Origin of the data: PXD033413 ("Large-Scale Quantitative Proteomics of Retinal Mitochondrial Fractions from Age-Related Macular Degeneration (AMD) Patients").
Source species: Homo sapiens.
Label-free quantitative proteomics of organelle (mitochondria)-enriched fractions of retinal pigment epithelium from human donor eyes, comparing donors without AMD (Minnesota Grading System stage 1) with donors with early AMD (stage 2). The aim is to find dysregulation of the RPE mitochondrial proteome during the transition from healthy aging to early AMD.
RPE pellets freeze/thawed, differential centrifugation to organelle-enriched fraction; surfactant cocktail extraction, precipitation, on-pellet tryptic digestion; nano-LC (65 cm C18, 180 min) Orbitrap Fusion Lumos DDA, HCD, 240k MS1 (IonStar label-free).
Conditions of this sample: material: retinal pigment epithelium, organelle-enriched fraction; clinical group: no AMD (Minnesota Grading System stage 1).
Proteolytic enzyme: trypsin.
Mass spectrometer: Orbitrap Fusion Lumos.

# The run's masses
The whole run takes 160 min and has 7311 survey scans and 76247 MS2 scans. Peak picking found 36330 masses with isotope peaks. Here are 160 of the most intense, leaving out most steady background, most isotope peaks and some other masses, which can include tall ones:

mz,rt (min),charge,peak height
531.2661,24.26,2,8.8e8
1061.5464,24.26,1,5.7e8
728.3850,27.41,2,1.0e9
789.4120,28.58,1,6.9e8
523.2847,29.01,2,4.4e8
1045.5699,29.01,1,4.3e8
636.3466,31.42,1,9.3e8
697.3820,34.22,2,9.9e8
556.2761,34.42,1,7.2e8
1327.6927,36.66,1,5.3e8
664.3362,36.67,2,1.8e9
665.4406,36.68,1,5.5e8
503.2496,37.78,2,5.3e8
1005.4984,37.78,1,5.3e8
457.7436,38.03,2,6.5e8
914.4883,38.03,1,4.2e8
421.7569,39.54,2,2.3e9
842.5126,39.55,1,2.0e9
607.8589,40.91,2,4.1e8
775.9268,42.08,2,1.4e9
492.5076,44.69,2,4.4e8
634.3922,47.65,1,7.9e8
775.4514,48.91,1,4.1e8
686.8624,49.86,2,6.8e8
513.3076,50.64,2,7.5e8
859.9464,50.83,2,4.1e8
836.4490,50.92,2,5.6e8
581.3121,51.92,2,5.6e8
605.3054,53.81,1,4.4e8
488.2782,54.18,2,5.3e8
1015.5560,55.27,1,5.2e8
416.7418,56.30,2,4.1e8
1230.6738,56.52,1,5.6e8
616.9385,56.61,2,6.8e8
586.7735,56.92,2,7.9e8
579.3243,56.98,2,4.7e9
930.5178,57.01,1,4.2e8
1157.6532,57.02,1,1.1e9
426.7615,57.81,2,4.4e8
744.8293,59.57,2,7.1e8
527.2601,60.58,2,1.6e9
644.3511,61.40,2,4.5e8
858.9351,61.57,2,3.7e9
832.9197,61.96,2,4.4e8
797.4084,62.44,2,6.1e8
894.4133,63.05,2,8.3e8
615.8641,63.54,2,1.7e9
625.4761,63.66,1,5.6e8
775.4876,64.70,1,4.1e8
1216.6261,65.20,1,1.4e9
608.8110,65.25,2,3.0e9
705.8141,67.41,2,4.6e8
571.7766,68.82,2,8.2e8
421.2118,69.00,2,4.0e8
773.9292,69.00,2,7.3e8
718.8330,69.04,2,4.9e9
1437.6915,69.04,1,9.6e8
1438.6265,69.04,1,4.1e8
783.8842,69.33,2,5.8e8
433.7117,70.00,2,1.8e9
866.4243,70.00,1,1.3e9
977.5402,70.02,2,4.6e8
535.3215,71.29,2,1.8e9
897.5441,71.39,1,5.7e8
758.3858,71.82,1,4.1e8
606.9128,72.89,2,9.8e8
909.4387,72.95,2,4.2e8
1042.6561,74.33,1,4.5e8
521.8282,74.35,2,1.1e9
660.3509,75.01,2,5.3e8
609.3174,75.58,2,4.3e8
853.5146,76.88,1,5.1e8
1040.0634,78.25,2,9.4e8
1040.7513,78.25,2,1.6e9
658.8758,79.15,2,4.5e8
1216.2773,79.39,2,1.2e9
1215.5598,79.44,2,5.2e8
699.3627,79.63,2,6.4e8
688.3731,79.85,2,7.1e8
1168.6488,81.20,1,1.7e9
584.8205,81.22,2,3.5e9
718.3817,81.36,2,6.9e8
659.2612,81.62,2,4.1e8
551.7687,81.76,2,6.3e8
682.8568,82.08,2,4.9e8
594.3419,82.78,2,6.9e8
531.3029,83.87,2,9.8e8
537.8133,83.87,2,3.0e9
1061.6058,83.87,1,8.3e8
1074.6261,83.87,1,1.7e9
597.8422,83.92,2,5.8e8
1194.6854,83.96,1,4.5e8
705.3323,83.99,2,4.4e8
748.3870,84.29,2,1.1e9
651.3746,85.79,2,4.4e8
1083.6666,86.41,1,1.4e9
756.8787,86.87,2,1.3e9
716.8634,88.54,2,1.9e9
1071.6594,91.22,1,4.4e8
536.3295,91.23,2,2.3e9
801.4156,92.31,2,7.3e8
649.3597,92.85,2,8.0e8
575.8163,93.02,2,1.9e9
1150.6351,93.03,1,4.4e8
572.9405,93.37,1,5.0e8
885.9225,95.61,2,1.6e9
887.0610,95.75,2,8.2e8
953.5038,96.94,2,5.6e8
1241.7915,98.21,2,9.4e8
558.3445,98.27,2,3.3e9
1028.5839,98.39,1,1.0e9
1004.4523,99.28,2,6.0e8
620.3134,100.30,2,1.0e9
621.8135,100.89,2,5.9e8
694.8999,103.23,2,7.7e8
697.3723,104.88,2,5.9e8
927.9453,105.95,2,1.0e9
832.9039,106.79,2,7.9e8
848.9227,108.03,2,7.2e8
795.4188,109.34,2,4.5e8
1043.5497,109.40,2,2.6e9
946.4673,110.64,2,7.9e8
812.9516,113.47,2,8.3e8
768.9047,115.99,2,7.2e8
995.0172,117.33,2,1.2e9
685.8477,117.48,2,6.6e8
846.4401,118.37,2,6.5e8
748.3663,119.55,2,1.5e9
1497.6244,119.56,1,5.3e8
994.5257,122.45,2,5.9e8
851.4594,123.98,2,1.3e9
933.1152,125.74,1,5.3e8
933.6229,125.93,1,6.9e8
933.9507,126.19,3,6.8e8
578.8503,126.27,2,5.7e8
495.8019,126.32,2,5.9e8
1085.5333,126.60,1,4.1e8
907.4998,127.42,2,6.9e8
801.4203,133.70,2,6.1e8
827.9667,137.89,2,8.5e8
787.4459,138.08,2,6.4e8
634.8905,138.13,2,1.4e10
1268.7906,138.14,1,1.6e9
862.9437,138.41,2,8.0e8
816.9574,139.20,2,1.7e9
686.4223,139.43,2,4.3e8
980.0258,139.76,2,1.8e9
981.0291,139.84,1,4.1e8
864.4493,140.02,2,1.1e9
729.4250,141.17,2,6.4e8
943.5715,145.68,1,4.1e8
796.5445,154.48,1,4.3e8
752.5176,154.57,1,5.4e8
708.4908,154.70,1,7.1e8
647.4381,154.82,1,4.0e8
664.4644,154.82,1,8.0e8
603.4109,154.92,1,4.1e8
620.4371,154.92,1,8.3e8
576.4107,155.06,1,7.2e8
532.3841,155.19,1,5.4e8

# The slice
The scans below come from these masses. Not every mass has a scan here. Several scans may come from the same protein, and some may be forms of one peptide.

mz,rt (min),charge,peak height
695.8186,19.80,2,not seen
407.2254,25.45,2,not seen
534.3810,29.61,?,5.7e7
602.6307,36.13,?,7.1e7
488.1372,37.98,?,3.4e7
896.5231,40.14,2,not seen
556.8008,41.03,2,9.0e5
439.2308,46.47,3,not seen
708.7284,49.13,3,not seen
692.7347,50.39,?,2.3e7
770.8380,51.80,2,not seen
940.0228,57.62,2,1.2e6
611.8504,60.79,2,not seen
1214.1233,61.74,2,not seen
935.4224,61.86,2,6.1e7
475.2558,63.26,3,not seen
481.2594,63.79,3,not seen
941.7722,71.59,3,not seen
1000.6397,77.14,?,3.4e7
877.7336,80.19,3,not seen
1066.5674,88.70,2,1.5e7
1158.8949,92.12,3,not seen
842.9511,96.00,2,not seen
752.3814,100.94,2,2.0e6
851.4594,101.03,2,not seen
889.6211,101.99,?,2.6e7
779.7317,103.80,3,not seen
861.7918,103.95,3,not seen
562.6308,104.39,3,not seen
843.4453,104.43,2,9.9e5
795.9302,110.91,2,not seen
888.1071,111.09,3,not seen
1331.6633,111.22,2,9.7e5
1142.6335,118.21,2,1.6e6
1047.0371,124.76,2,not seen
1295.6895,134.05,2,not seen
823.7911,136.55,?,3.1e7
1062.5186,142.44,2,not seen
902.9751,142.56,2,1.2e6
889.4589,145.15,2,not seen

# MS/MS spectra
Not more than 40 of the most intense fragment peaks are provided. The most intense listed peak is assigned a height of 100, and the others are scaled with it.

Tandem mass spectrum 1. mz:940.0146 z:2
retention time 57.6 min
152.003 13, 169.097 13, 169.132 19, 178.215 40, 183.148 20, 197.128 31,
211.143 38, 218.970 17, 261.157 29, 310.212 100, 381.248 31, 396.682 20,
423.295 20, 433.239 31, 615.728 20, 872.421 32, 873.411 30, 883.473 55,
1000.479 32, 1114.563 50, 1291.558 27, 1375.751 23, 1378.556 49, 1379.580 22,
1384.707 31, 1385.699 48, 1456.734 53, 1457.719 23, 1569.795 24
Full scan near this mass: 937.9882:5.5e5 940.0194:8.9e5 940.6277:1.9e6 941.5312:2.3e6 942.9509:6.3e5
Interpretation: IPVIAVD(-h2o)SDKNQLATANK
Est. probability: 15%
Alternative assignments: IPVIAVDSD(-h2o)KNQLATANK (15%)
The doubt is over which residue is modified.
Peak assignments (top candidate): 169.132 (internal PV-CO), 183.148 (a2), 197.128 (internal PV), 211.143 (b2), 261.157 (y2), 310.212 (b3), 381.248 (internal PVIA), 423.295 (b4), 433.239 (y4), 883.473 (y17²⁺), 1375.751 (b13), 1385.699 (y13), 1456.734 (y14)

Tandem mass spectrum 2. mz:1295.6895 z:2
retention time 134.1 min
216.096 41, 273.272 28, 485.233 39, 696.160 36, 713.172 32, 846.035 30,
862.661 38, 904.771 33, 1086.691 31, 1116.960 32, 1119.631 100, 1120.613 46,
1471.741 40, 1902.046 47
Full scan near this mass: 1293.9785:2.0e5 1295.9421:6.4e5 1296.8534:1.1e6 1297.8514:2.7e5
Interpretation: NTSTVVSPSLLEKDPAFQMITIAK
Est. probability: 60%
Peak assignments: 216.096 (b2), 485.233 (b5-H2O), 1119.631 (y10), 1471.741 (b14), 1902.046 (y17)

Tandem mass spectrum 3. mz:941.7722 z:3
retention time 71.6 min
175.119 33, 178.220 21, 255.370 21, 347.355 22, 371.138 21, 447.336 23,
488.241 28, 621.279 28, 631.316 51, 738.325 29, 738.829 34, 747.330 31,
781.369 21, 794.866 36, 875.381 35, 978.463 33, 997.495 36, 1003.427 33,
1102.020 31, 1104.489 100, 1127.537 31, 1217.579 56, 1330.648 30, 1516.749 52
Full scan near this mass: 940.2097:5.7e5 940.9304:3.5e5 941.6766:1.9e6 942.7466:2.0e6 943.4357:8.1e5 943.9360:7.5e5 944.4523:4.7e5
Interpretation: (pyro)-QQMLHAQTFHSNSLLTQEDAAAAGDR
Est. probability: 90%
Peak assignments: 175.119 (y1), 371.138 (b3), 621.279 (b5), 631.316 (y7), 738.325 (b13-H2O²⁺), 738.829 (b13-NH3²⁺), 747.330 (b13²⁺), 794.866 (b14-H2O²⁺), 875.381 (y9), 1003.427 (y10), 1102.020 (y21²⁺), 1104.489 (y11), 1217.579 (y12), 1330.648 (y13)

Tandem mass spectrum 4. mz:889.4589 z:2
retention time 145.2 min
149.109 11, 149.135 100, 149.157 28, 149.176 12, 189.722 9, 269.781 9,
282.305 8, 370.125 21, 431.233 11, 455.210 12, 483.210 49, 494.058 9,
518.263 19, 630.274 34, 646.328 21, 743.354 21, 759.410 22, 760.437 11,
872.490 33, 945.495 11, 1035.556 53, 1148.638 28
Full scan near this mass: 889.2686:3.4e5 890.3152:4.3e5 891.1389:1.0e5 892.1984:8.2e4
Interpretation: (pyro)-EEELFLYLLQSGQAR
Est. probability: 75%
Peak assignments: 370.125 (b3), 431.233 (y4), 455.210 (a4), 483.210 (b4), 518.263 (y5), 630.274 (b5), 646.328 (y6), 743.354 (b6), 759.410 (y7), 872.490 (y8), 1035.556 (y9), 1148.638 (y10)

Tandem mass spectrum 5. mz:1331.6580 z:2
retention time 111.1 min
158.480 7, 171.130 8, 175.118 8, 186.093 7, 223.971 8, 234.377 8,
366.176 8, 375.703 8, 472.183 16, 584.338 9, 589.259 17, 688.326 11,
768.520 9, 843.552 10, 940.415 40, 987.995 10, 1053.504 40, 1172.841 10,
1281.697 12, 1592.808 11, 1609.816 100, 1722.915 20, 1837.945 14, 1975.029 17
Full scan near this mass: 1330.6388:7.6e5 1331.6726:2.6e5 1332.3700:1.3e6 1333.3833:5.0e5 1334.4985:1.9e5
Interpretation: TD(-h2o)GSFVVHDIPSGSYVVEVVSPAYR
Est. probability: 25%
Alternative assignments: T(-h2o)DGSFVVHDIPSGSYVVEVVSPAYR (10%); TDGS(-h2o)FVVHDIPSGSYVVEVVSPAYR (5%)
The doubt is over which residue is modified.
Peak assignments (top candidate): 175.118 (y1), 366.176 (internal HDI), 472.183 (b5-H2O), 589.259 (b6), 688.326 (b7), 940.415 (b9), 987.995 (y18²⁺), 1053.504 (b10), 1281.697 (y11), 1592.808 (y15-NH3), 1609.816 (y15), 1722.915 (y16), 1837.945 (y17), 1975.029 (y18)

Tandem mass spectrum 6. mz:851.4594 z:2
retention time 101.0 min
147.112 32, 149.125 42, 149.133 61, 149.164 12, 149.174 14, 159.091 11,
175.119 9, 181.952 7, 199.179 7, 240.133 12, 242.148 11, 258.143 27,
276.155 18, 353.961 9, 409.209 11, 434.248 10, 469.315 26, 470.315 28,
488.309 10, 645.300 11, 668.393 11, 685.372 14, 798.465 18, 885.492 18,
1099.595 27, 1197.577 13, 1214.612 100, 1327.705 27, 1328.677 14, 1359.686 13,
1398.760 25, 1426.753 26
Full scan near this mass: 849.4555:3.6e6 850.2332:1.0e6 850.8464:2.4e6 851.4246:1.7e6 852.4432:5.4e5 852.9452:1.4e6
Interpretation: RWQTLLSVDDLVEK
Est. probability: 99%
Peak assignments: 147.112 (y1), 159.091 (imm(W)), 258.143 (y2-H2O), 276.155 (y2), 434.248 (b7-H2O²⁺), 488.309 (y4), 685.372 (b5), 798.465 (b6), 885.492 (b7), 1099.595 (b9), 1197.577 (b10-NH3), 1214.612 (b10), 1327.705 (b11), 1426.753 (b12)

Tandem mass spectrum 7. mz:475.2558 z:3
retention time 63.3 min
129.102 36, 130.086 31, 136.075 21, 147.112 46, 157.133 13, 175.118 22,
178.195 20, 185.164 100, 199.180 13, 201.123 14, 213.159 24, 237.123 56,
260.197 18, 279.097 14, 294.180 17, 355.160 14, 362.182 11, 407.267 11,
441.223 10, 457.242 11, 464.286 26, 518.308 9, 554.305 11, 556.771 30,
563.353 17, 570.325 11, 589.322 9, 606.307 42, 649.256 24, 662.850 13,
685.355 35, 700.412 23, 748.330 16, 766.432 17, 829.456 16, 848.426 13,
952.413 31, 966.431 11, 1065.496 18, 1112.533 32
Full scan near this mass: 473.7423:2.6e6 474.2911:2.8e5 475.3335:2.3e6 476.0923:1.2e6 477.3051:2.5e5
Interpretation: VLVD(-h2o)GEEHVGFLK
Est. probability: 80%
Alternative assignments: VLVDGE(-h2o)EHVGFLK (5%)
The doubt is over which residue is modified.
Peak assignments (top candidate): 129.102 (y1-H2O), 130.086 (y1-NH3), 147.112 (y1), 185.164 (a2), 213.159 (b2), 260.197 (y2), 407.267 (y3), 441.223 (internal HVGF), 464.286 (y4), 556.771 (y10²⁺), 563.353 (y5), 606.307 (y11²⁺), 662.850 (y12²⁺), 700.412 (y6), 829.456 (y7), 1112.533 (y10)

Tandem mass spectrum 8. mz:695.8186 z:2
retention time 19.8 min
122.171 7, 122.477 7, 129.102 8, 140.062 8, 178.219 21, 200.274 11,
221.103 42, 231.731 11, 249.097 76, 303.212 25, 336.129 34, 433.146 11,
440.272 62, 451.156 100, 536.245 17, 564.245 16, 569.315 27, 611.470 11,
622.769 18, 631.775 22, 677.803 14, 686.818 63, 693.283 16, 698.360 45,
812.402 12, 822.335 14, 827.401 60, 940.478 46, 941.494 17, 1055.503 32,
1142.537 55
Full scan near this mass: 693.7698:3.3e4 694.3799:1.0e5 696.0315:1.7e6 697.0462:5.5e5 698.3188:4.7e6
Interpretation: (pyro)-QHSDLEEEHRK
Est. probability: 99%
Peak assignments: 129.102 (y1-H2O), 221.103 (a2), 249.097 (b2), 303.212 (y2), 336.129 (b3), 433.146 (b4-H2O), 440.272 (y3), 451.156 (b4), 536.245 (a5), 564.245 (b5), 569.315 (y4), 622.769 (b10²⁺), 686.818 (precursor-H2O²⁺), 693.283 (b6), 698.360 (y5), 822.335 (b7), 827.401 (y6), 940.478 (y7), 1055.503 (y8), 1142.537 (y9)

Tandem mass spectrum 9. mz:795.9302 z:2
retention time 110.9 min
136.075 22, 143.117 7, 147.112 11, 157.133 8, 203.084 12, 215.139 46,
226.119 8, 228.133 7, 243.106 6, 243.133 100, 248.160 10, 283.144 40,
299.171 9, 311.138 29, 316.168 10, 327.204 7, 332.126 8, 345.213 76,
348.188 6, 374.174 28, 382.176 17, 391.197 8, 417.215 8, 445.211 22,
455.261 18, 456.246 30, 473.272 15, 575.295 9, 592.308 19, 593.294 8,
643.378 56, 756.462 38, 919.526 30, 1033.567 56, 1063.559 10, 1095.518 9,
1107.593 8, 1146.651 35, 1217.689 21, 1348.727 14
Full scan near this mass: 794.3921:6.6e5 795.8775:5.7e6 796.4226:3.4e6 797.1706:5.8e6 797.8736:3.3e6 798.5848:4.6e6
Interpretation: LEMALNYLGIQPTK
Est. probability: 99%
Peak assignments: 136.075 (imm(Y)), 147.112 (y1), 203.084 (internal MA), 215.139 (a2), 226.119 (internal QP), 228.133 (internal LN), 243.133 (b2), 248.160 (y2), 299.171 (internal ALN), 316.168 (internal MAL), 327.204 (y3-H2O), 332.126 (internal EMA), 345.213 (y3), 374.174 (b3), 391.197 (internal LNY), 417.215 (a4), 445.211 (b4), 455.261 (y4-H2O), 456.246 (y4-NH3), 473.272 (y4), 643.378 (y6), 756.462 (y7), 919.526 (y8), 1033.567 (y9), 1146.651 (y10), 1217.689 (y11), 1348.727 (y12)

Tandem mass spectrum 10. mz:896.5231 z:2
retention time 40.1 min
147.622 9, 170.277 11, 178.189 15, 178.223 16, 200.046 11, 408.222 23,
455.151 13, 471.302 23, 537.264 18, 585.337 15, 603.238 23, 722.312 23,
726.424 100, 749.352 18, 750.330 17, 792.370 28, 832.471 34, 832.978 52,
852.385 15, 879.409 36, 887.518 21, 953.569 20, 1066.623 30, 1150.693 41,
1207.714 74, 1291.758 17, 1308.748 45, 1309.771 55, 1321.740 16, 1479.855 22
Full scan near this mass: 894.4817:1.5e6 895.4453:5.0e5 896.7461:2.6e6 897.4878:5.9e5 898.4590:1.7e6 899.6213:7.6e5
Interpretation: KGQGLTGPTLLPGTPARK
Est. probability: 90%
Peak assignments: 471.302 (y4), 585.337 (b6), 726.424 (y7), 832.471 (y17²⁺), 832.978 (y17²⁺ isotope), 887.518 (precursor-H2O²⁺), 1066.623 (b11), 1150.693 (y11), 1207.714 (y12), 1308.748 (y13), 1321.740 (b14)

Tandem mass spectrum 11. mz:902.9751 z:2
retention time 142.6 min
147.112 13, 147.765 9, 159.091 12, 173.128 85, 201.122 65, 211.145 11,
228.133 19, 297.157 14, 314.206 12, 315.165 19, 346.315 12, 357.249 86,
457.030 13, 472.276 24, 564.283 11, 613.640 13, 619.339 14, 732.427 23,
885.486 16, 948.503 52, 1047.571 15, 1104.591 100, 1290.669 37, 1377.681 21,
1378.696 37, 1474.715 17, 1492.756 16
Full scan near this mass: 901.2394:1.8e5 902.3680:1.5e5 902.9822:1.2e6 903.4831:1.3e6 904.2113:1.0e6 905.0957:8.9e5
Interpretation: SILNSWGVTDLFDPLK
Est. probability: 99%
Peak assignments: 147.112 (y1), 159.091 (imm(W)), 173.128 (a2), 201.122 (b2), 211.145 (internal PL), 228.133 (internal LN), 297.157 (internal LNS-H2O), 314.206 (b3), 315.165 (internal LNS), 357.249 (y3), 472.276 (y4), 619.339 (y5), 732.427 (y6), 948.503 (y8), 1047.571 (y9), 1104.591 (y10), 1290.669 (y11), 1474.715 (y13-NH3)

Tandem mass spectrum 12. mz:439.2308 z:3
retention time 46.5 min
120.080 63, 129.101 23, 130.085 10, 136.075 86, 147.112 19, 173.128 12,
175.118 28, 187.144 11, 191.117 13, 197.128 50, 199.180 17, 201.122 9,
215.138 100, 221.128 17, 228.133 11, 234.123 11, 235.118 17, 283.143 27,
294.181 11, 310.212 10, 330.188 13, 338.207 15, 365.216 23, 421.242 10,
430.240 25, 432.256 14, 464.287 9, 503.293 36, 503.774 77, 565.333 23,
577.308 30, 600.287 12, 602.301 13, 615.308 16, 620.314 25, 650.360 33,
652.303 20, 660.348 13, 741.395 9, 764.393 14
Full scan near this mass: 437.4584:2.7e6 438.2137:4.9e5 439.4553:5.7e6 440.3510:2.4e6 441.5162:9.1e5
Interpretation: HPLTGGGMTVAFK
Est. probability: 99%
Peak assignments: 120.080 (imm(F)), 129.101 (y1-H2O), 130.085 (y1-NH3), 147.112 (y1), 235.118 (b2), 294.181 (y2), 330.188 (b3-H2O), 365.216 (y3), 464.287 (y4), 565.333 (y5), 602.301 (b7-H2O), 620.314 (b7)

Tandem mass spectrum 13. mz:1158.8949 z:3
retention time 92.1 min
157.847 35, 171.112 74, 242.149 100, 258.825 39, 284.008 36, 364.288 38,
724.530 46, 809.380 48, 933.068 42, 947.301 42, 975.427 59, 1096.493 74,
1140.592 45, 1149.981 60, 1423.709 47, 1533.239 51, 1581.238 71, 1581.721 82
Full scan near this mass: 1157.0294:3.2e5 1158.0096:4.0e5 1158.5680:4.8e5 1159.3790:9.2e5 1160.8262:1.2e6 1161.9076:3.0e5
Interpretation: GLAAPSNLSMNQTLEGHSGSVQVVTWNEQYQK with an M+1 precursor
Est. probability: 60%
Peak assignments: 171.112 (b2), 242.149 (b3), 809.380 (y6), 1096.493 (y8), 1581.238 (y28²⁺)

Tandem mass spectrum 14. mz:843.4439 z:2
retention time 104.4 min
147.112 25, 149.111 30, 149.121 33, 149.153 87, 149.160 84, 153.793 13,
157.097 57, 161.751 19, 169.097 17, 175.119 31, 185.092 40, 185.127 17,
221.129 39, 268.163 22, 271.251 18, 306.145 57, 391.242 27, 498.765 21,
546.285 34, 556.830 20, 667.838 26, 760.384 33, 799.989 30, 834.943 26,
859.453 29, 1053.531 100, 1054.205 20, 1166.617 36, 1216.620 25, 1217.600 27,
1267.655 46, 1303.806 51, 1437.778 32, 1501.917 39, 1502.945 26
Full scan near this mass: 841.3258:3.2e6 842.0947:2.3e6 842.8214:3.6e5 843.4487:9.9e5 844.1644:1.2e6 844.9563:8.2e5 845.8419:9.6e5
Interpretation: TFGLTLGHVVDEIQ(deam)R
Est. probability: 95%
Peak assignments: 175.119 (y1), 221.129 (a2), 306.145 (b3), 546.285 (y4), 760.384 (y6), 859.453 (y7), 1053.531 (y9), 1166.617 (y10), 1267.655 (y11), 1437.778 (y13)

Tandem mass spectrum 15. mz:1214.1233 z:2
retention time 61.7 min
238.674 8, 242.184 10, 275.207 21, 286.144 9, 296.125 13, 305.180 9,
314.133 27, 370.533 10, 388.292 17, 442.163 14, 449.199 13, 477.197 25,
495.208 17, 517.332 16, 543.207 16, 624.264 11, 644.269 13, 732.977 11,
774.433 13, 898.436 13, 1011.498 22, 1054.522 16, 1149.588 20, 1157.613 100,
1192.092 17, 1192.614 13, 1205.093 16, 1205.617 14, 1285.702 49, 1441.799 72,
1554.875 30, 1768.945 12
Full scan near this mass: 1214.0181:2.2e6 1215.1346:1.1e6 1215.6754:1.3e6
Interpretation: none found

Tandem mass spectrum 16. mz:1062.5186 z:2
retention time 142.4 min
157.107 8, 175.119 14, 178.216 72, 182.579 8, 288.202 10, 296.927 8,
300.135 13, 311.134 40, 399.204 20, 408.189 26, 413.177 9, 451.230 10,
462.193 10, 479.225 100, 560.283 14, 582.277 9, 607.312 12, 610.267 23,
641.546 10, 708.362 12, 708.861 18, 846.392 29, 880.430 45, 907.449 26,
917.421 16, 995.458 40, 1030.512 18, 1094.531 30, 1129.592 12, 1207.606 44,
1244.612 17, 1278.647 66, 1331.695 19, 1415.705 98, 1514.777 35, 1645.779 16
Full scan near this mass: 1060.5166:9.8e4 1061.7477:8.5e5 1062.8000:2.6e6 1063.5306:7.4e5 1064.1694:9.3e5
Interpretation: (pyro)-QAQPAMVHALVDC(cam)LGEFVR
Est. probability: 99%
Peak assignments: 157.107 (y1-H2O), 175.119 (y1), 300.135 (internal PAM), 311.134 (b3), 399.204 (internal PAMV), 408.189 (b4), 451.230 (a5), 462.193 (b5-NH3), 479.225 (b5), 607.312 (y5), 610.267 (b6), 708.362 (y12²⁺), 708.861 (y12²⁺ isotope), 846.392 (b8), 880.430 (y7), 907.449 (y16²⁺), 917.421 (b9), 995.458 (y8), 1030.512 (b10), 1094.531 (y9), 1129.592 (b11), 1207.606 (y10), 1244.612 (b12), 1278.647 (y11), 1415.705 (y12), 1514.777 (y13)

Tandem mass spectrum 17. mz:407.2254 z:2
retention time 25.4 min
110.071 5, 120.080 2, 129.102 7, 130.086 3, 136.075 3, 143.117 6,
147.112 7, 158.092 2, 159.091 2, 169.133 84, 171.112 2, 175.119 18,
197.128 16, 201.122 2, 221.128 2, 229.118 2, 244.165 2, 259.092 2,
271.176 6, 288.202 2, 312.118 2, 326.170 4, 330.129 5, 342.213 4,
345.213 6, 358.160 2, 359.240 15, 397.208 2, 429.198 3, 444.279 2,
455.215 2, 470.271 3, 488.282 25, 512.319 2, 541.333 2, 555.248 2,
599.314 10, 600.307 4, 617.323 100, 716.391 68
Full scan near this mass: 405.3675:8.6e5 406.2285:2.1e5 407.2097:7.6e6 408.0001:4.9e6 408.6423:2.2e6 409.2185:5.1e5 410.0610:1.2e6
Interpretation: PVEEAIR
Est. probability: 99%
Peak assignments: 158.092 (y1-NH3), 169.133 (a2), 175.119 (y1), 197.128 (b2), 201.122 (internal VE-CO), 229.118 (internal VE), 259.092 (internal EE), 271.176 (y2-NH3), 288.202 (y2), 312.118 (internal EEA-H2O), 326.170 (b3), 330.129 (internal EEA), 342.213 (y3-NH3), 358.160 (internal VEE), 359.240 (y3), 429.198 (internal VEEA), 455.215 (b4), 470.271 (y4-H2O), 488.282 (y4), 599.314 (y5-H2O), 617.323 (y5), 716.391 (y6)

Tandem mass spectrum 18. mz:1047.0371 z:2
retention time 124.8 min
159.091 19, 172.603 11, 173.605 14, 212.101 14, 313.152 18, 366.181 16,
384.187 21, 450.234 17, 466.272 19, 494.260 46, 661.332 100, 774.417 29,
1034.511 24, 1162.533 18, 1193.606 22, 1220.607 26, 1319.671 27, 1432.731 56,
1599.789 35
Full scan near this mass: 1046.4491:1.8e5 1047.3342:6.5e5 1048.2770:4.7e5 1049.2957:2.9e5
Interpretation: PPLGEPEGSLGWVLPNTAMK
Est. probability: 90%
Peak assignments: 159.091 (imm(W)), 212.101 (internal PN), 313.152 (internal PNT), 384.187 (internal PNTA), 450.234 (y4), 494.260 (b5), 661.332 (y6), 774.417 (y7), 1034.511 (b11), 1220.607 (b12), 1319.671 (b13), 1432.731 (b14), 1599.789 (y15)

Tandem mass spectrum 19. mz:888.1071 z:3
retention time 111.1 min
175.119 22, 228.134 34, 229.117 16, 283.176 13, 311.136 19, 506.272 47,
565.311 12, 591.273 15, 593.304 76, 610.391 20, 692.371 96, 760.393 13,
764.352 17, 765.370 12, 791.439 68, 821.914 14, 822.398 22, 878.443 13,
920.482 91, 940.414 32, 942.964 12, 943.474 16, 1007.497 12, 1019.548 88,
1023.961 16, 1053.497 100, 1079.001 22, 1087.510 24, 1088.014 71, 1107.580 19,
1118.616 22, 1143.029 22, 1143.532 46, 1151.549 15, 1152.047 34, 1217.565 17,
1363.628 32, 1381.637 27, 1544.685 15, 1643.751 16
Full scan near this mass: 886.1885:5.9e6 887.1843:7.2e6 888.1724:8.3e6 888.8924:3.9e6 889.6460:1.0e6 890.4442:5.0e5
Interpretation: TD(-h2o)GSFVVHDIPSGSYVVEVVSPAYR
Est. probability: 15%
Alternative assignments: TDGSFVVHD(-h2o)IPSGSYVVEVVSPAYR (15%); T(-h2o)DGSFVVHDIPSGSYVVEVVSPAYR (5%)
The doubt is over which residue is modified.
Peak assignments (top candidate): 175.119 (y1), 229.117 (internal DI), 506.272 (y4), 591.273 (internal PSGSYV), 593.304 (y5), 692.371 (y6), 791.439 (y7), 920.482 (y8), 940.414 (b9), 1019.548 (y9), 1053.497 (b10), 1118.616 (y10), 1363.628 (b14-H2O), 1381.637 (b14), 1544.685 (b15)

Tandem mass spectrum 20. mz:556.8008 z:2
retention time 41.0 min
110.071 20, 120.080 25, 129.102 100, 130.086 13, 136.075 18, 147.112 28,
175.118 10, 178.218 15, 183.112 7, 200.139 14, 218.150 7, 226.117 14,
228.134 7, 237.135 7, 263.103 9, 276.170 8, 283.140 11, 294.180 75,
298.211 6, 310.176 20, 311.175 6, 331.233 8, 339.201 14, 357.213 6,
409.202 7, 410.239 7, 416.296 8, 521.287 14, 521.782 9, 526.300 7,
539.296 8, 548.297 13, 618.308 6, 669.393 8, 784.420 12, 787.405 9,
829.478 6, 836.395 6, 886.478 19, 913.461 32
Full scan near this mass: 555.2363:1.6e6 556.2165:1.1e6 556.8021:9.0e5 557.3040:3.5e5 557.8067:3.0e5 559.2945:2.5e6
Interpretation: AKEDFLVYK
Est. probability: 99%
Peak assignments: 120.080 (imm(F)), 129.102 (y1-H2O), 130.086 (y1-NH3), 136.075 (imm(Y)), 147.112 (y1), 183.112 (b2-NH3), 200.139 (b2), 310.176 (y2), 311.175 (b3-H2O), 521.287 (y8²⁺), 669.393 (y5), 784.420 (y6), 913.461 (y7)

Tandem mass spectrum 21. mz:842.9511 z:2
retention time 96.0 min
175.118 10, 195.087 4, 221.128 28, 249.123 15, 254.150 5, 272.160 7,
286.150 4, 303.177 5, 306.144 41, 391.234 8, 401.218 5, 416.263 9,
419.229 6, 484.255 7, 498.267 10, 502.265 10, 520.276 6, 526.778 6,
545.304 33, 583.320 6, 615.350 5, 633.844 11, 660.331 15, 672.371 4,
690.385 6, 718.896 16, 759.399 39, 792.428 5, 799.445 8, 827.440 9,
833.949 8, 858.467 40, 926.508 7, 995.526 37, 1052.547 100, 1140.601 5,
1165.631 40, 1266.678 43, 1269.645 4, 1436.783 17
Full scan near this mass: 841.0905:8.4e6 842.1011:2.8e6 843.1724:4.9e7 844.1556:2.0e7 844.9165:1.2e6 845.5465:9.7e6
Against scan 14, the neutral mass is about 0.99 Da lighter. The peaks in common include scan 14's b3 and y1. Shifted by that mass: scan 14's y4 to 545.304, y6 to 759.399, y7 to 858.467, y9 to 1052.547, y10 to 1165.631.
Interpretation: TFGLTLGHVVDEIQR
Est. probability: 99%
Peak assignments: 175.118 (y1), 195.087 (internal GH), 221.128 (a2), 249.123 (b2), 254.150 (internal GLT-H2O), 272.160 (internal GLT), 286.150 (y2-NH3), 303.177 (y2), 306.144 (b3), 391.234 (a4), 401.218 (b4-H2O), 416.263 (y3), 419.229 (b4), 498.267 (y8²⁺), 502.265 (b5-H2O), 520.276 (b5), 526.778 (y9²⁺), 545.304 (y4), 583.320 (y10²⁺), 615.350 (b6-H2O), 633.844 (y11²⁺), 660.331 (y5), 672.371 (b7-H2O), 690.385 (b7), 718.896 (y13²⁺), 759.399 (y6), 792.428 (y14²⁺), 799.445 (a8), 827.440 (b8), 833.949 (precursor-H2O²⁺), 858.467 (y7), 926.508 (b9), 995.526 (y8), 1052.547 (y9), 1140.601 (b11), 1165.631 (y10), 1266.678 (y11), 1269.645 (b12), 1436.783 (y13)

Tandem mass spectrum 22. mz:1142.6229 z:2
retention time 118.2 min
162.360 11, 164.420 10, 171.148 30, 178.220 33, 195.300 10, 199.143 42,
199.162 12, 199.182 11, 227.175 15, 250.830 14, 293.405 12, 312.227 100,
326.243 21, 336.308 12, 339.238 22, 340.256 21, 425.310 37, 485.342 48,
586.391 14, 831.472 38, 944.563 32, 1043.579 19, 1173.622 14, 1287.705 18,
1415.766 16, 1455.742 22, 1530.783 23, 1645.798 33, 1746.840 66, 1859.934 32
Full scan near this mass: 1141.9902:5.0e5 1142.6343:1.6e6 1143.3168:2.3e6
Interpretation: VVLLLTDDQDEVLGGMTPLKK
Est. probability: 99%
Peak assignments: 171.148 (a2), 199.143 (b2), 199.182 (internal LL-CO), 227.175 (internal LL), 312.227 (b3), 326.243 (internal VLL), 339.238 (internal PLK), 340.256 (internal LLL), 425.310 (b4), 485.342 (y4), 586.391 (y5), 831.472 (y8), 944.563 (y9), 1287.705 (y12), 1415.766 (y13), 1530.783 (y14), 1645.798 (y15), 1746.840 (y16), 1859.934 (y17)

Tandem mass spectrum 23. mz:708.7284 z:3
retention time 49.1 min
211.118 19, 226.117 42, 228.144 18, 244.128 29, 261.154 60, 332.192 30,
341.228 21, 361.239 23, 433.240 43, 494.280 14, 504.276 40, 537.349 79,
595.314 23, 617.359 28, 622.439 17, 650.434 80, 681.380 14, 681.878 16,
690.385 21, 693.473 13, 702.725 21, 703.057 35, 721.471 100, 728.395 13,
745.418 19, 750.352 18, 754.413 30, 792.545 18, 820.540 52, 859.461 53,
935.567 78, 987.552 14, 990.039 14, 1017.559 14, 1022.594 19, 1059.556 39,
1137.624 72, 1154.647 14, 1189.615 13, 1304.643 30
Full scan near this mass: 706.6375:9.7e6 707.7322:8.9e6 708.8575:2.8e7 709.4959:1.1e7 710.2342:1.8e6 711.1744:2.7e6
Interpretation: ARIPVIAVDSDKNQLATANK
Est. probability: 99%
Peak assignments: 211.118 (b2-NH3), 228.144 (b2), 244.128 (y2-NH3), 261.154 (y2), 332.192 (y3), 341.228 (b3), 361.239 (b7²⁺), 433.240 (y4), 494.280 (y9²⁺), 504.276 (y5), 537.349 (b5), 595.314 (y11²⁺), 617.359 (y6), 622.439 (a6), 650.434 (b6), 681.380 (b13-H2O²⁺), 681.878 (b13-H2O²⁺ isotope), 690.385 (b13²⁺), 693.473 (a7), 702.725 (precursor-H2O³⁺), 703.057 (precursor-NH3³⁺), 721.471 (b7), 728.395 (y7-NH3), 745.418 (y7), 754.413 (b14²⁺), 792.545 (a8), 820.540 (b8), 859.461 (y8), 935.567 (b9), 987.552 (y9), 1022.594 (b10), 1137.624 (b11), 1189.615 (y11), 1304.643 (y12)

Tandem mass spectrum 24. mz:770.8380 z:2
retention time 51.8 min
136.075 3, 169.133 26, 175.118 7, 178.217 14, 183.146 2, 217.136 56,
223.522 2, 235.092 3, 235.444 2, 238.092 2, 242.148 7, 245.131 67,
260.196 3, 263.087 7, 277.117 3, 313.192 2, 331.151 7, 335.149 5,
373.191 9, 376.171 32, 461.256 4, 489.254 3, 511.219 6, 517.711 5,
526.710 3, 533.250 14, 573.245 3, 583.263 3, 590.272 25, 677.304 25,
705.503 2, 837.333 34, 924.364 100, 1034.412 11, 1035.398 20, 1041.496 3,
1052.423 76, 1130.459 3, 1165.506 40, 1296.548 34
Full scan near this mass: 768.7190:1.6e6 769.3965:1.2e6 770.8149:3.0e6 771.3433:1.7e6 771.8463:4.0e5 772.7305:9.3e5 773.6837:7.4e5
Interpretation: LMMLQSC(cam)SGPTC(cam)R
Est. probability: 99%
Peak assignments: 175.118 (y1), 217.136 (a2), 235.092 (internal MM-CO), 242.148 (internal LQ), 245.131 (b2), 263.087 (internal MM), 335.149 (y2), 373.191 (internal MLQ), 376.171 (b3), 489.254 (b4), 517.711 (y9-H2O²⁺), 526.710 (y9²⁺), 533.250 (y4), 573.245 (y5-NH3), 583.263 (y10²⁺), 590.272 (y5), 677.304 (y6), 837.333 (y7), 924.364 (y8), 1034.412 (y9-H2O), 1035.398 (y9-NH3), 1052.423 (y9), 1165.506 (y10), 1296.548 (y11)

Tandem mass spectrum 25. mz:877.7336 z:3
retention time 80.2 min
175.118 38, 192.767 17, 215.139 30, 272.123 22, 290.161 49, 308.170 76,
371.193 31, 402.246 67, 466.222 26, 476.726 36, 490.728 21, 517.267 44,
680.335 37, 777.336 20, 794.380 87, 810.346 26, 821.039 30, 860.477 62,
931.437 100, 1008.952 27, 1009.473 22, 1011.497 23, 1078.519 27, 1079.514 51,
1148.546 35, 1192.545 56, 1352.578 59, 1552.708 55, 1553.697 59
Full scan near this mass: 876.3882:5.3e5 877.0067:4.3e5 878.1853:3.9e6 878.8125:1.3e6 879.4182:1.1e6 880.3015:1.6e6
Interpretation: GIHFC(cam)HDLVSLC(cam)NFHNYDNLR
Est. probability: 99%
Peak assignments: 175.118 (y1), 290.161 (b3-H2O), 308.170 (b3), 402.246 (y3), 466.222 (y7²⁺), 490.728 (b8²⁺), 517.267 (y4), 680.335 (y5), 794.380 (y6), 821.039 (y19³⁺), 931.437 (y7), 1008.952 (y16²⁺), 1078.519 (y8), 1079.514 (b9), 1148.546 (b10-H2O), 1192.545 (y9), 1352.578 (y10), 1552.708 (y12), 1553.697 (b13)

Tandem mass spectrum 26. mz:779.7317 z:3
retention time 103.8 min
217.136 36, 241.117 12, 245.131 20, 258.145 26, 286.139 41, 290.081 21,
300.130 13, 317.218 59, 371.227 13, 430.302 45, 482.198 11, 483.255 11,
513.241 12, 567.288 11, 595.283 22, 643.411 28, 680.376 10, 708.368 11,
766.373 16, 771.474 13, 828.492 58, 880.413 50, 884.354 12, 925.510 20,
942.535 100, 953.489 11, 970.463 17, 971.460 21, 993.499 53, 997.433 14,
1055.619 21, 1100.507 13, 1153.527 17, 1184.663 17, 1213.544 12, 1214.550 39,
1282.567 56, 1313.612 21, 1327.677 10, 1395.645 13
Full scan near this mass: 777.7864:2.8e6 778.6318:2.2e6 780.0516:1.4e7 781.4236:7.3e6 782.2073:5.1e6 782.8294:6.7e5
Interpretation: N(deam)GLLTEHNIC(cam)EINGQNVIGLK
Est. probability: 98%
Peak assignments: 258.145 (a3), 286.139 (b3), 290.081 (internal C(cam)E), 300.130 (internal NGQ), 317.218 (y3), 430.302 (y4), 482.198 (internal TEHN), 643.411 (y6), 766.373 (b7), 771.474 (y7), 828.492 (y8), 880.413 (b8), 925.510 (y9-NH3), 942.535 (y9), 993.499 (b9), 1055.619 (y10), 1153.527 (b10), 1184.663 (y11), 1282.567 (b11), 1327.677 (y12-NH3), 1395.645 (b12)

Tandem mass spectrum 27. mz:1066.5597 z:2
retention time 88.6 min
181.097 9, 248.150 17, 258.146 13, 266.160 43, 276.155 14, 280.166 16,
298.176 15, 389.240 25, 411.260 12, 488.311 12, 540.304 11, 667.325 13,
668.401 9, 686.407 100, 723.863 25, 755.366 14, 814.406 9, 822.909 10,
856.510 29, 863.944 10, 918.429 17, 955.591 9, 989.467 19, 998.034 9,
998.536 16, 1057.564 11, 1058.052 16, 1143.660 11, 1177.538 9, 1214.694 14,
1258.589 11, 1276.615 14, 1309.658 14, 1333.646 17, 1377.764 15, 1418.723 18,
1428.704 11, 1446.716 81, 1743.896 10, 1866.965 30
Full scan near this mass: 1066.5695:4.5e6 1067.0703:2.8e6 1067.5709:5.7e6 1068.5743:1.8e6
Interpretation: HKGGPMFYASTVGLPTVLEK
Est. probability: 99%
Peak assignments: 248.150 (b2-H2O), 258.146 (y2-H2O), 266.160 (b2), 276.155 (y2), 280.166 (internal PTV-H2O), 298.176 (internal PTV), 389.240 (y3), 411.260 (internal LPTV), 488.311 (y4), 540.304 (internal PTVLE), 667.325 (b13²⁺), 668.401 (y6-H2O), 686.407 (y6), 723.863 (b14²⁺), 755.366 (b7), 814.406 (b16-NH3²⁺), 822.909 (b16²⁺), 856.510 (y8), 863.944 (b17-NH3²⁺), 918.429 (b8), 955.591 (y9), 989.467 (b9), 998.034 (y19²⁺), 998.536 (y19²⁺ isotope), 1057.564 (precursor-H2O²⁺), 1058.052 (precursor-NH3²⁺), 1143.660 (y11), 1177.538 (b11), 1214.694 (y12), 1258.589 (b12-H2O), 1276.615 (b12), 1333.646 (b13), 1377.764 (y13), 1418.723 (a14), 1428.704 (b14-H2O), 1446.716 (b14), 1743.896 (b17), 1866.965 (y18)

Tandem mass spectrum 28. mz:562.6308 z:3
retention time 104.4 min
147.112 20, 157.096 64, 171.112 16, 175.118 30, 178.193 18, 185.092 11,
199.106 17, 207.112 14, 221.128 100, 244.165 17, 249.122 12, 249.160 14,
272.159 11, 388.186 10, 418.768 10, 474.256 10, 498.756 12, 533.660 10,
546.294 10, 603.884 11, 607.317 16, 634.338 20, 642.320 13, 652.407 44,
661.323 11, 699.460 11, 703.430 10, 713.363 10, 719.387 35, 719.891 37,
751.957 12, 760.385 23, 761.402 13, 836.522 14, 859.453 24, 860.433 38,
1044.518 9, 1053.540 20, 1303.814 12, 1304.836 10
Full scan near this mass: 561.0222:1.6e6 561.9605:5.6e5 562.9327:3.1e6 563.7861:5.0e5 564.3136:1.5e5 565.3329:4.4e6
Same neutral mass as scan 14, at another charge and at about the same time. The peaks in common include scan 14's y1, y4, y6, y7 and y9.
Interpretation: TFGLTLGHVVDEIQ(deam)R
Est. probability: 95%
Peak assignments: 175.118 (y1), 221.128 (a2), 249.122 (b2), 272.159 (internal GLT), 498.756 (y8²⁺), 546.294 (y4), 634.338 (y11²⁺), 661.323 (y5), 719.387 (y13²⁺), 719.891 (y13²⁺ isotope), 760.385 (y6), 859.453 (y7), 1053.540 (y9)

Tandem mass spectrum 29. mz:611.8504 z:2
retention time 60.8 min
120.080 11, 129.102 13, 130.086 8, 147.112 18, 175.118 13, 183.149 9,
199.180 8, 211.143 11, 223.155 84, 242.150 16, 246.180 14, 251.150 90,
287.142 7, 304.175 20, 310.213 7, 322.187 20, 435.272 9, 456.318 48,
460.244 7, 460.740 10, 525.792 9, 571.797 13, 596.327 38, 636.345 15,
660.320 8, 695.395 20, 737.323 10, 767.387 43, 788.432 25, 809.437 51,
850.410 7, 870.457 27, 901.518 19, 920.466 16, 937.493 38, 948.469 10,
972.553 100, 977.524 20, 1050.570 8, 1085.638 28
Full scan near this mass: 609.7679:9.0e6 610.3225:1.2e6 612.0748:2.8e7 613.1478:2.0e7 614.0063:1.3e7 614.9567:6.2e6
Interpretation: HLAISNMPLVK
Est. probability: 99%
Peak assignments: 129.102 (y1-H2O), 130.086 (y1-NH3), 147.112 (y1), 183.149 (internal PL-CO), 211.143 (internal PL), 223.155 (a2), 246.180 (y2), 251.150 (b2), 304.175 (b3-H2O), 310.213 (internal PLV), 322.187 (b3), 435.272 (b4), 456.318 (y4), 636.345 (b6), 767.387 (b7), 788.432 (y7), 901.518 (y8), 972.553 (y9), 977.524 (b9), 1085.638 (y10)

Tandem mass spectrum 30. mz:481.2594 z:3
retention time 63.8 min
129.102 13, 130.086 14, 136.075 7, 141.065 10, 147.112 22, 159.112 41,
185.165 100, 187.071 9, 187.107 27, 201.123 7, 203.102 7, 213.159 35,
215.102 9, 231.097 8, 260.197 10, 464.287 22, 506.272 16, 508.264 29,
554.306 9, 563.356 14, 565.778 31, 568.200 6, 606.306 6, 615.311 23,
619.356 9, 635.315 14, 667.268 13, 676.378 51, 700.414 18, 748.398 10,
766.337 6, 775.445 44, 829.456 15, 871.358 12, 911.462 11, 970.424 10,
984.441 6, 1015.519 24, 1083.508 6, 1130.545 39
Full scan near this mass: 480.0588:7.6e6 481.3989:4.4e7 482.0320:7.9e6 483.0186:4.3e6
Interpretation: VLVDGEEHVGFLK
Est. probability: 99%
Peak assignments: 129.102 (y1-H2O), 130.086 (y1-NH3), 147.112 (y1), 185.165 (a2), 187.071 (internal GE), 187.107 (internal VD-CO), 213.159 (b2), 215.102 (internal VD), 260.197 (y2), 464.287 (y4), 508.264 (y9²⁺), 563.356 (y5), 565.778 (y10²⁺), 606.306 (y11-H2O²⁺), 615.311 (y11²⁺), 700.414 (y6), 829.456 (y7), 1015.519 (y9), 1130.545 (y10)

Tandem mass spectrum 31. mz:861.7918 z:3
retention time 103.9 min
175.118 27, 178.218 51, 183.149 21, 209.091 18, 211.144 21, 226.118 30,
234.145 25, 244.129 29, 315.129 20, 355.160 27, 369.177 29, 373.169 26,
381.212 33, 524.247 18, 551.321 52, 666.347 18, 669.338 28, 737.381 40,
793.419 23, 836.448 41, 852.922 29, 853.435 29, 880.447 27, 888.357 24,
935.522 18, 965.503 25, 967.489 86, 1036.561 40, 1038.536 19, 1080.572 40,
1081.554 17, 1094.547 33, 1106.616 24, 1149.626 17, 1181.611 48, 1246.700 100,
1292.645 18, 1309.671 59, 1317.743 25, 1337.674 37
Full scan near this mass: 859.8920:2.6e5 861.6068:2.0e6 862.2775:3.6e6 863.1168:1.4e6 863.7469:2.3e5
Interpretation: DKETGDIKELHAPLTVVADGLFSK
Est. probability: 99%
Peak assignments: 183.149 (internal PL-CO), 211.144 (internal PL), 226.118 (b2-H2O), 234.145 (y2), 244.129 (b2), 315.129 (b6-NH3²⁺), 355.160 (b3-H2O), 373.169 (b3), 381.212 (y3), 551.321 (y5), 666.347 (y6), 669.338 (b12²⁺), 737.381 (y7), 836.448 (y8), 935.522 (y9), 1036.561 (y10), 1246.700 (y12), 1309.671 (a12), 1317.743 (y13), 1337.674 (b12)

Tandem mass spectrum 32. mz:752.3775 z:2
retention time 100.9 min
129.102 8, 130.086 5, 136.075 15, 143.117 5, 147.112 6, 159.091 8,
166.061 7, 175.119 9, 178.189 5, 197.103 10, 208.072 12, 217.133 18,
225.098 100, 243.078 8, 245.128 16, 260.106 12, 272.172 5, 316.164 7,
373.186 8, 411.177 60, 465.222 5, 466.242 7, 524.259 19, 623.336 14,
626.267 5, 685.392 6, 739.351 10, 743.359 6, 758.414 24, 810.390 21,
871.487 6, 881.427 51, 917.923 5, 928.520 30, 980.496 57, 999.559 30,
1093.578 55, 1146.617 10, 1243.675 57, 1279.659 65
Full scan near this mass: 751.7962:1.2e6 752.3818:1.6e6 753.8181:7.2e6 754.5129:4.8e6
Interpretation: SHWLVAALC(cam)SFGR
Est. probability: 99%
Peak assignments: 159.091 (imm(W)), 175.119 (y1), 197.103 (a2), 225.098 (b2), 411.177 (b3), 466.242 (y4), 524.259 (b4), 626.267 (y5), 739.351 (y6), 810.390 (y7), 881.427 (y8), 980.496 (y9), 1093.578 (y10), 1279.659 (y11)
Likely interfering peptide: VC(cam)PFAGILENGAVR, 2+, precursor 751.89. Ions: 260.106 (b2), 758.414 (y7), 928.520 (y9), 999.559 (y10), 1146.617 (y11), 1243.675 (y12)

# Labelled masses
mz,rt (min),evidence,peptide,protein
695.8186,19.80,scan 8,(pyro)-QHSDLEEEHRK,GOLIM4
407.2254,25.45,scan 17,PVEEAIR,EHHADH
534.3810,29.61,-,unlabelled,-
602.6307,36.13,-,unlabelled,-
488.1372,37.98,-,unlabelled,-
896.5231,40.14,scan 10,KGQGLTGPTLLPGTPARK,EHHADH
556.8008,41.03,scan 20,AKEDFLVYK,GOLIM4
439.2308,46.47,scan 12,HPLTGGGMTVAFK,SQLE
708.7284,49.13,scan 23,ARIPVIAVDSDKNQLATANK,EHHADH
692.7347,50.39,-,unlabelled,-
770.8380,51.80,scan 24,LMMLQSC(cam)SGPTC(cam)R,GNS
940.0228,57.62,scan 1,IPVIAVD(-h2o)SDKNQLATANK (only a guess),"EHHADH, if the peptide is right"
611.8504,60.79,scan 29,HLAISNMPLVK,ERAP1
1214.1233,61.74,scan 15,unlabelled,-
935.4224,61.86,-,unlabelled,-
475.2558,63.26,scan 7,VLVD(-h2o)GEEHVGFLK (site uncertain),EMC7
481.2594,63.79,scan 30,VLVDGEEHVGFLK,EMC7
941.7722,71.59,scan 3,(pyro)-QQMLHAQTFHSNSLLTQEDAAAAGDR,PGS1
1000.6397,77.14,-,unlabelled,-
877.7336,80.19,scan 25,GIHFC(cam)HDLVSLC(cam)NFHNYDNLR,GLS
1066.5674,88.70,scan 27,HKGGPMFYASTVGLPTVLEK,EHHADH
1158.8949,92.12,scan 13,GLAAPSNLSMNQTLEGHSGSVQVVTWNEQYQK with an M+1 precursor (uncertain),"WDR35, if the peptide is right"
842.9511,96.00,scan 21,TFGLTLGHVVDEIQR,EHHADH
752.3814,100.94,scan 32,SHWLVAALC(cam)SFGR,BOK
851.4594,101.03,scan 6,RWQTLLSVDDLVEK,GNS
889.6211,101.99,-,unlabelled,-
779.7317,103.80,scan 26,N(deam)GLLTEHNIC(cam)EINGQNVIGLK,SDCBP
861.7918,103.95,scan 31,DKETGDIKELHAPLTVVADGLFSK,SQLE
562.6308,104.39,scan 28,TFGLTLGHVVDEIQ(deam)R,EHHADH
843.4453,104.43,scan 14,TFGLTLGHVVDEIQ(deam)R,EHHADH
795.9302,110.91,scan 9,LEMALNYLGIQPTK,STXBP4
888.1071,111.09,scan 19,TD(-h2o)GSFVVHDIPSGSYVVEVVSPAYR (only a guess),"EMC7, if the peptide is right"
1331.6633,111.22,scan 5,TD(-h2o)GSFVVHDIPSGSYVVEVVSPAYR (only a guess),"EMC7, if the peptide is right"
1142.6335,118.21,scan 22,VVLLLTDDQDEVLGGMTPLKK,GNS
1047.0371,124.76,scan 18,PPLGEPEGSLGWVLPNTAMK,RRAGB
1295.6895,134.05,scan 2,NTSTVVSPSLLEKDPAFQMITIAK (uncertain),"STXBP4, if the peptide is right"
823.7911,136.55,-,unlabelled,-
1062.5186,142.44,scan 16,(pyro)-QAQPAMVHALVDC(cam)LGEFVR,BOK
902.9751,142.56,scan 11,SILNSWGVTDLFDPLK,SERPINE3
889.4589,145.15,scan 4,(pyro)-EEELFLYLLQSGQAR (uncertain),"EHHADH, if the peptide is right"

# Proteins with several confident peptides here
- Scans 6, 22 and 24: 3 peptides of N-acetylglucosamine-6-sulfatase (GNS, P15586). These scans cover residues 49-69, 292-305 and 507-519 of its 552 residues.
- Scans 8 and 20: 2 peptides of Golgi integral membrane protein 4 (GOLIM4, O00461). These scans cover residues 85-93 and 131-141 of its 696 residues.
- Scans 10, 14, 17, 21, 23, 27 and 28: 5 peptides of Peroxisomal bifunctional enzyme (EHHADH, Q08426). These scans cover residues 71-85, 177-183, 319-338, 535-552 and 659-678 of its 723 residues. Scans 1 and 4 may belong here too.
- Scans 12 and 31: 2 peptides of Squalene monooxygenase (SQLE, Q14534). These scans cover residues 267-290 and 414-426 of its 574 residues.
- Scans 16 and 32: 2 peptides of Bcl-2-related ovarian killer protein (BOK, Q9UMX3). These scans cover residues 140-158 and 187-199 of its 212 residues.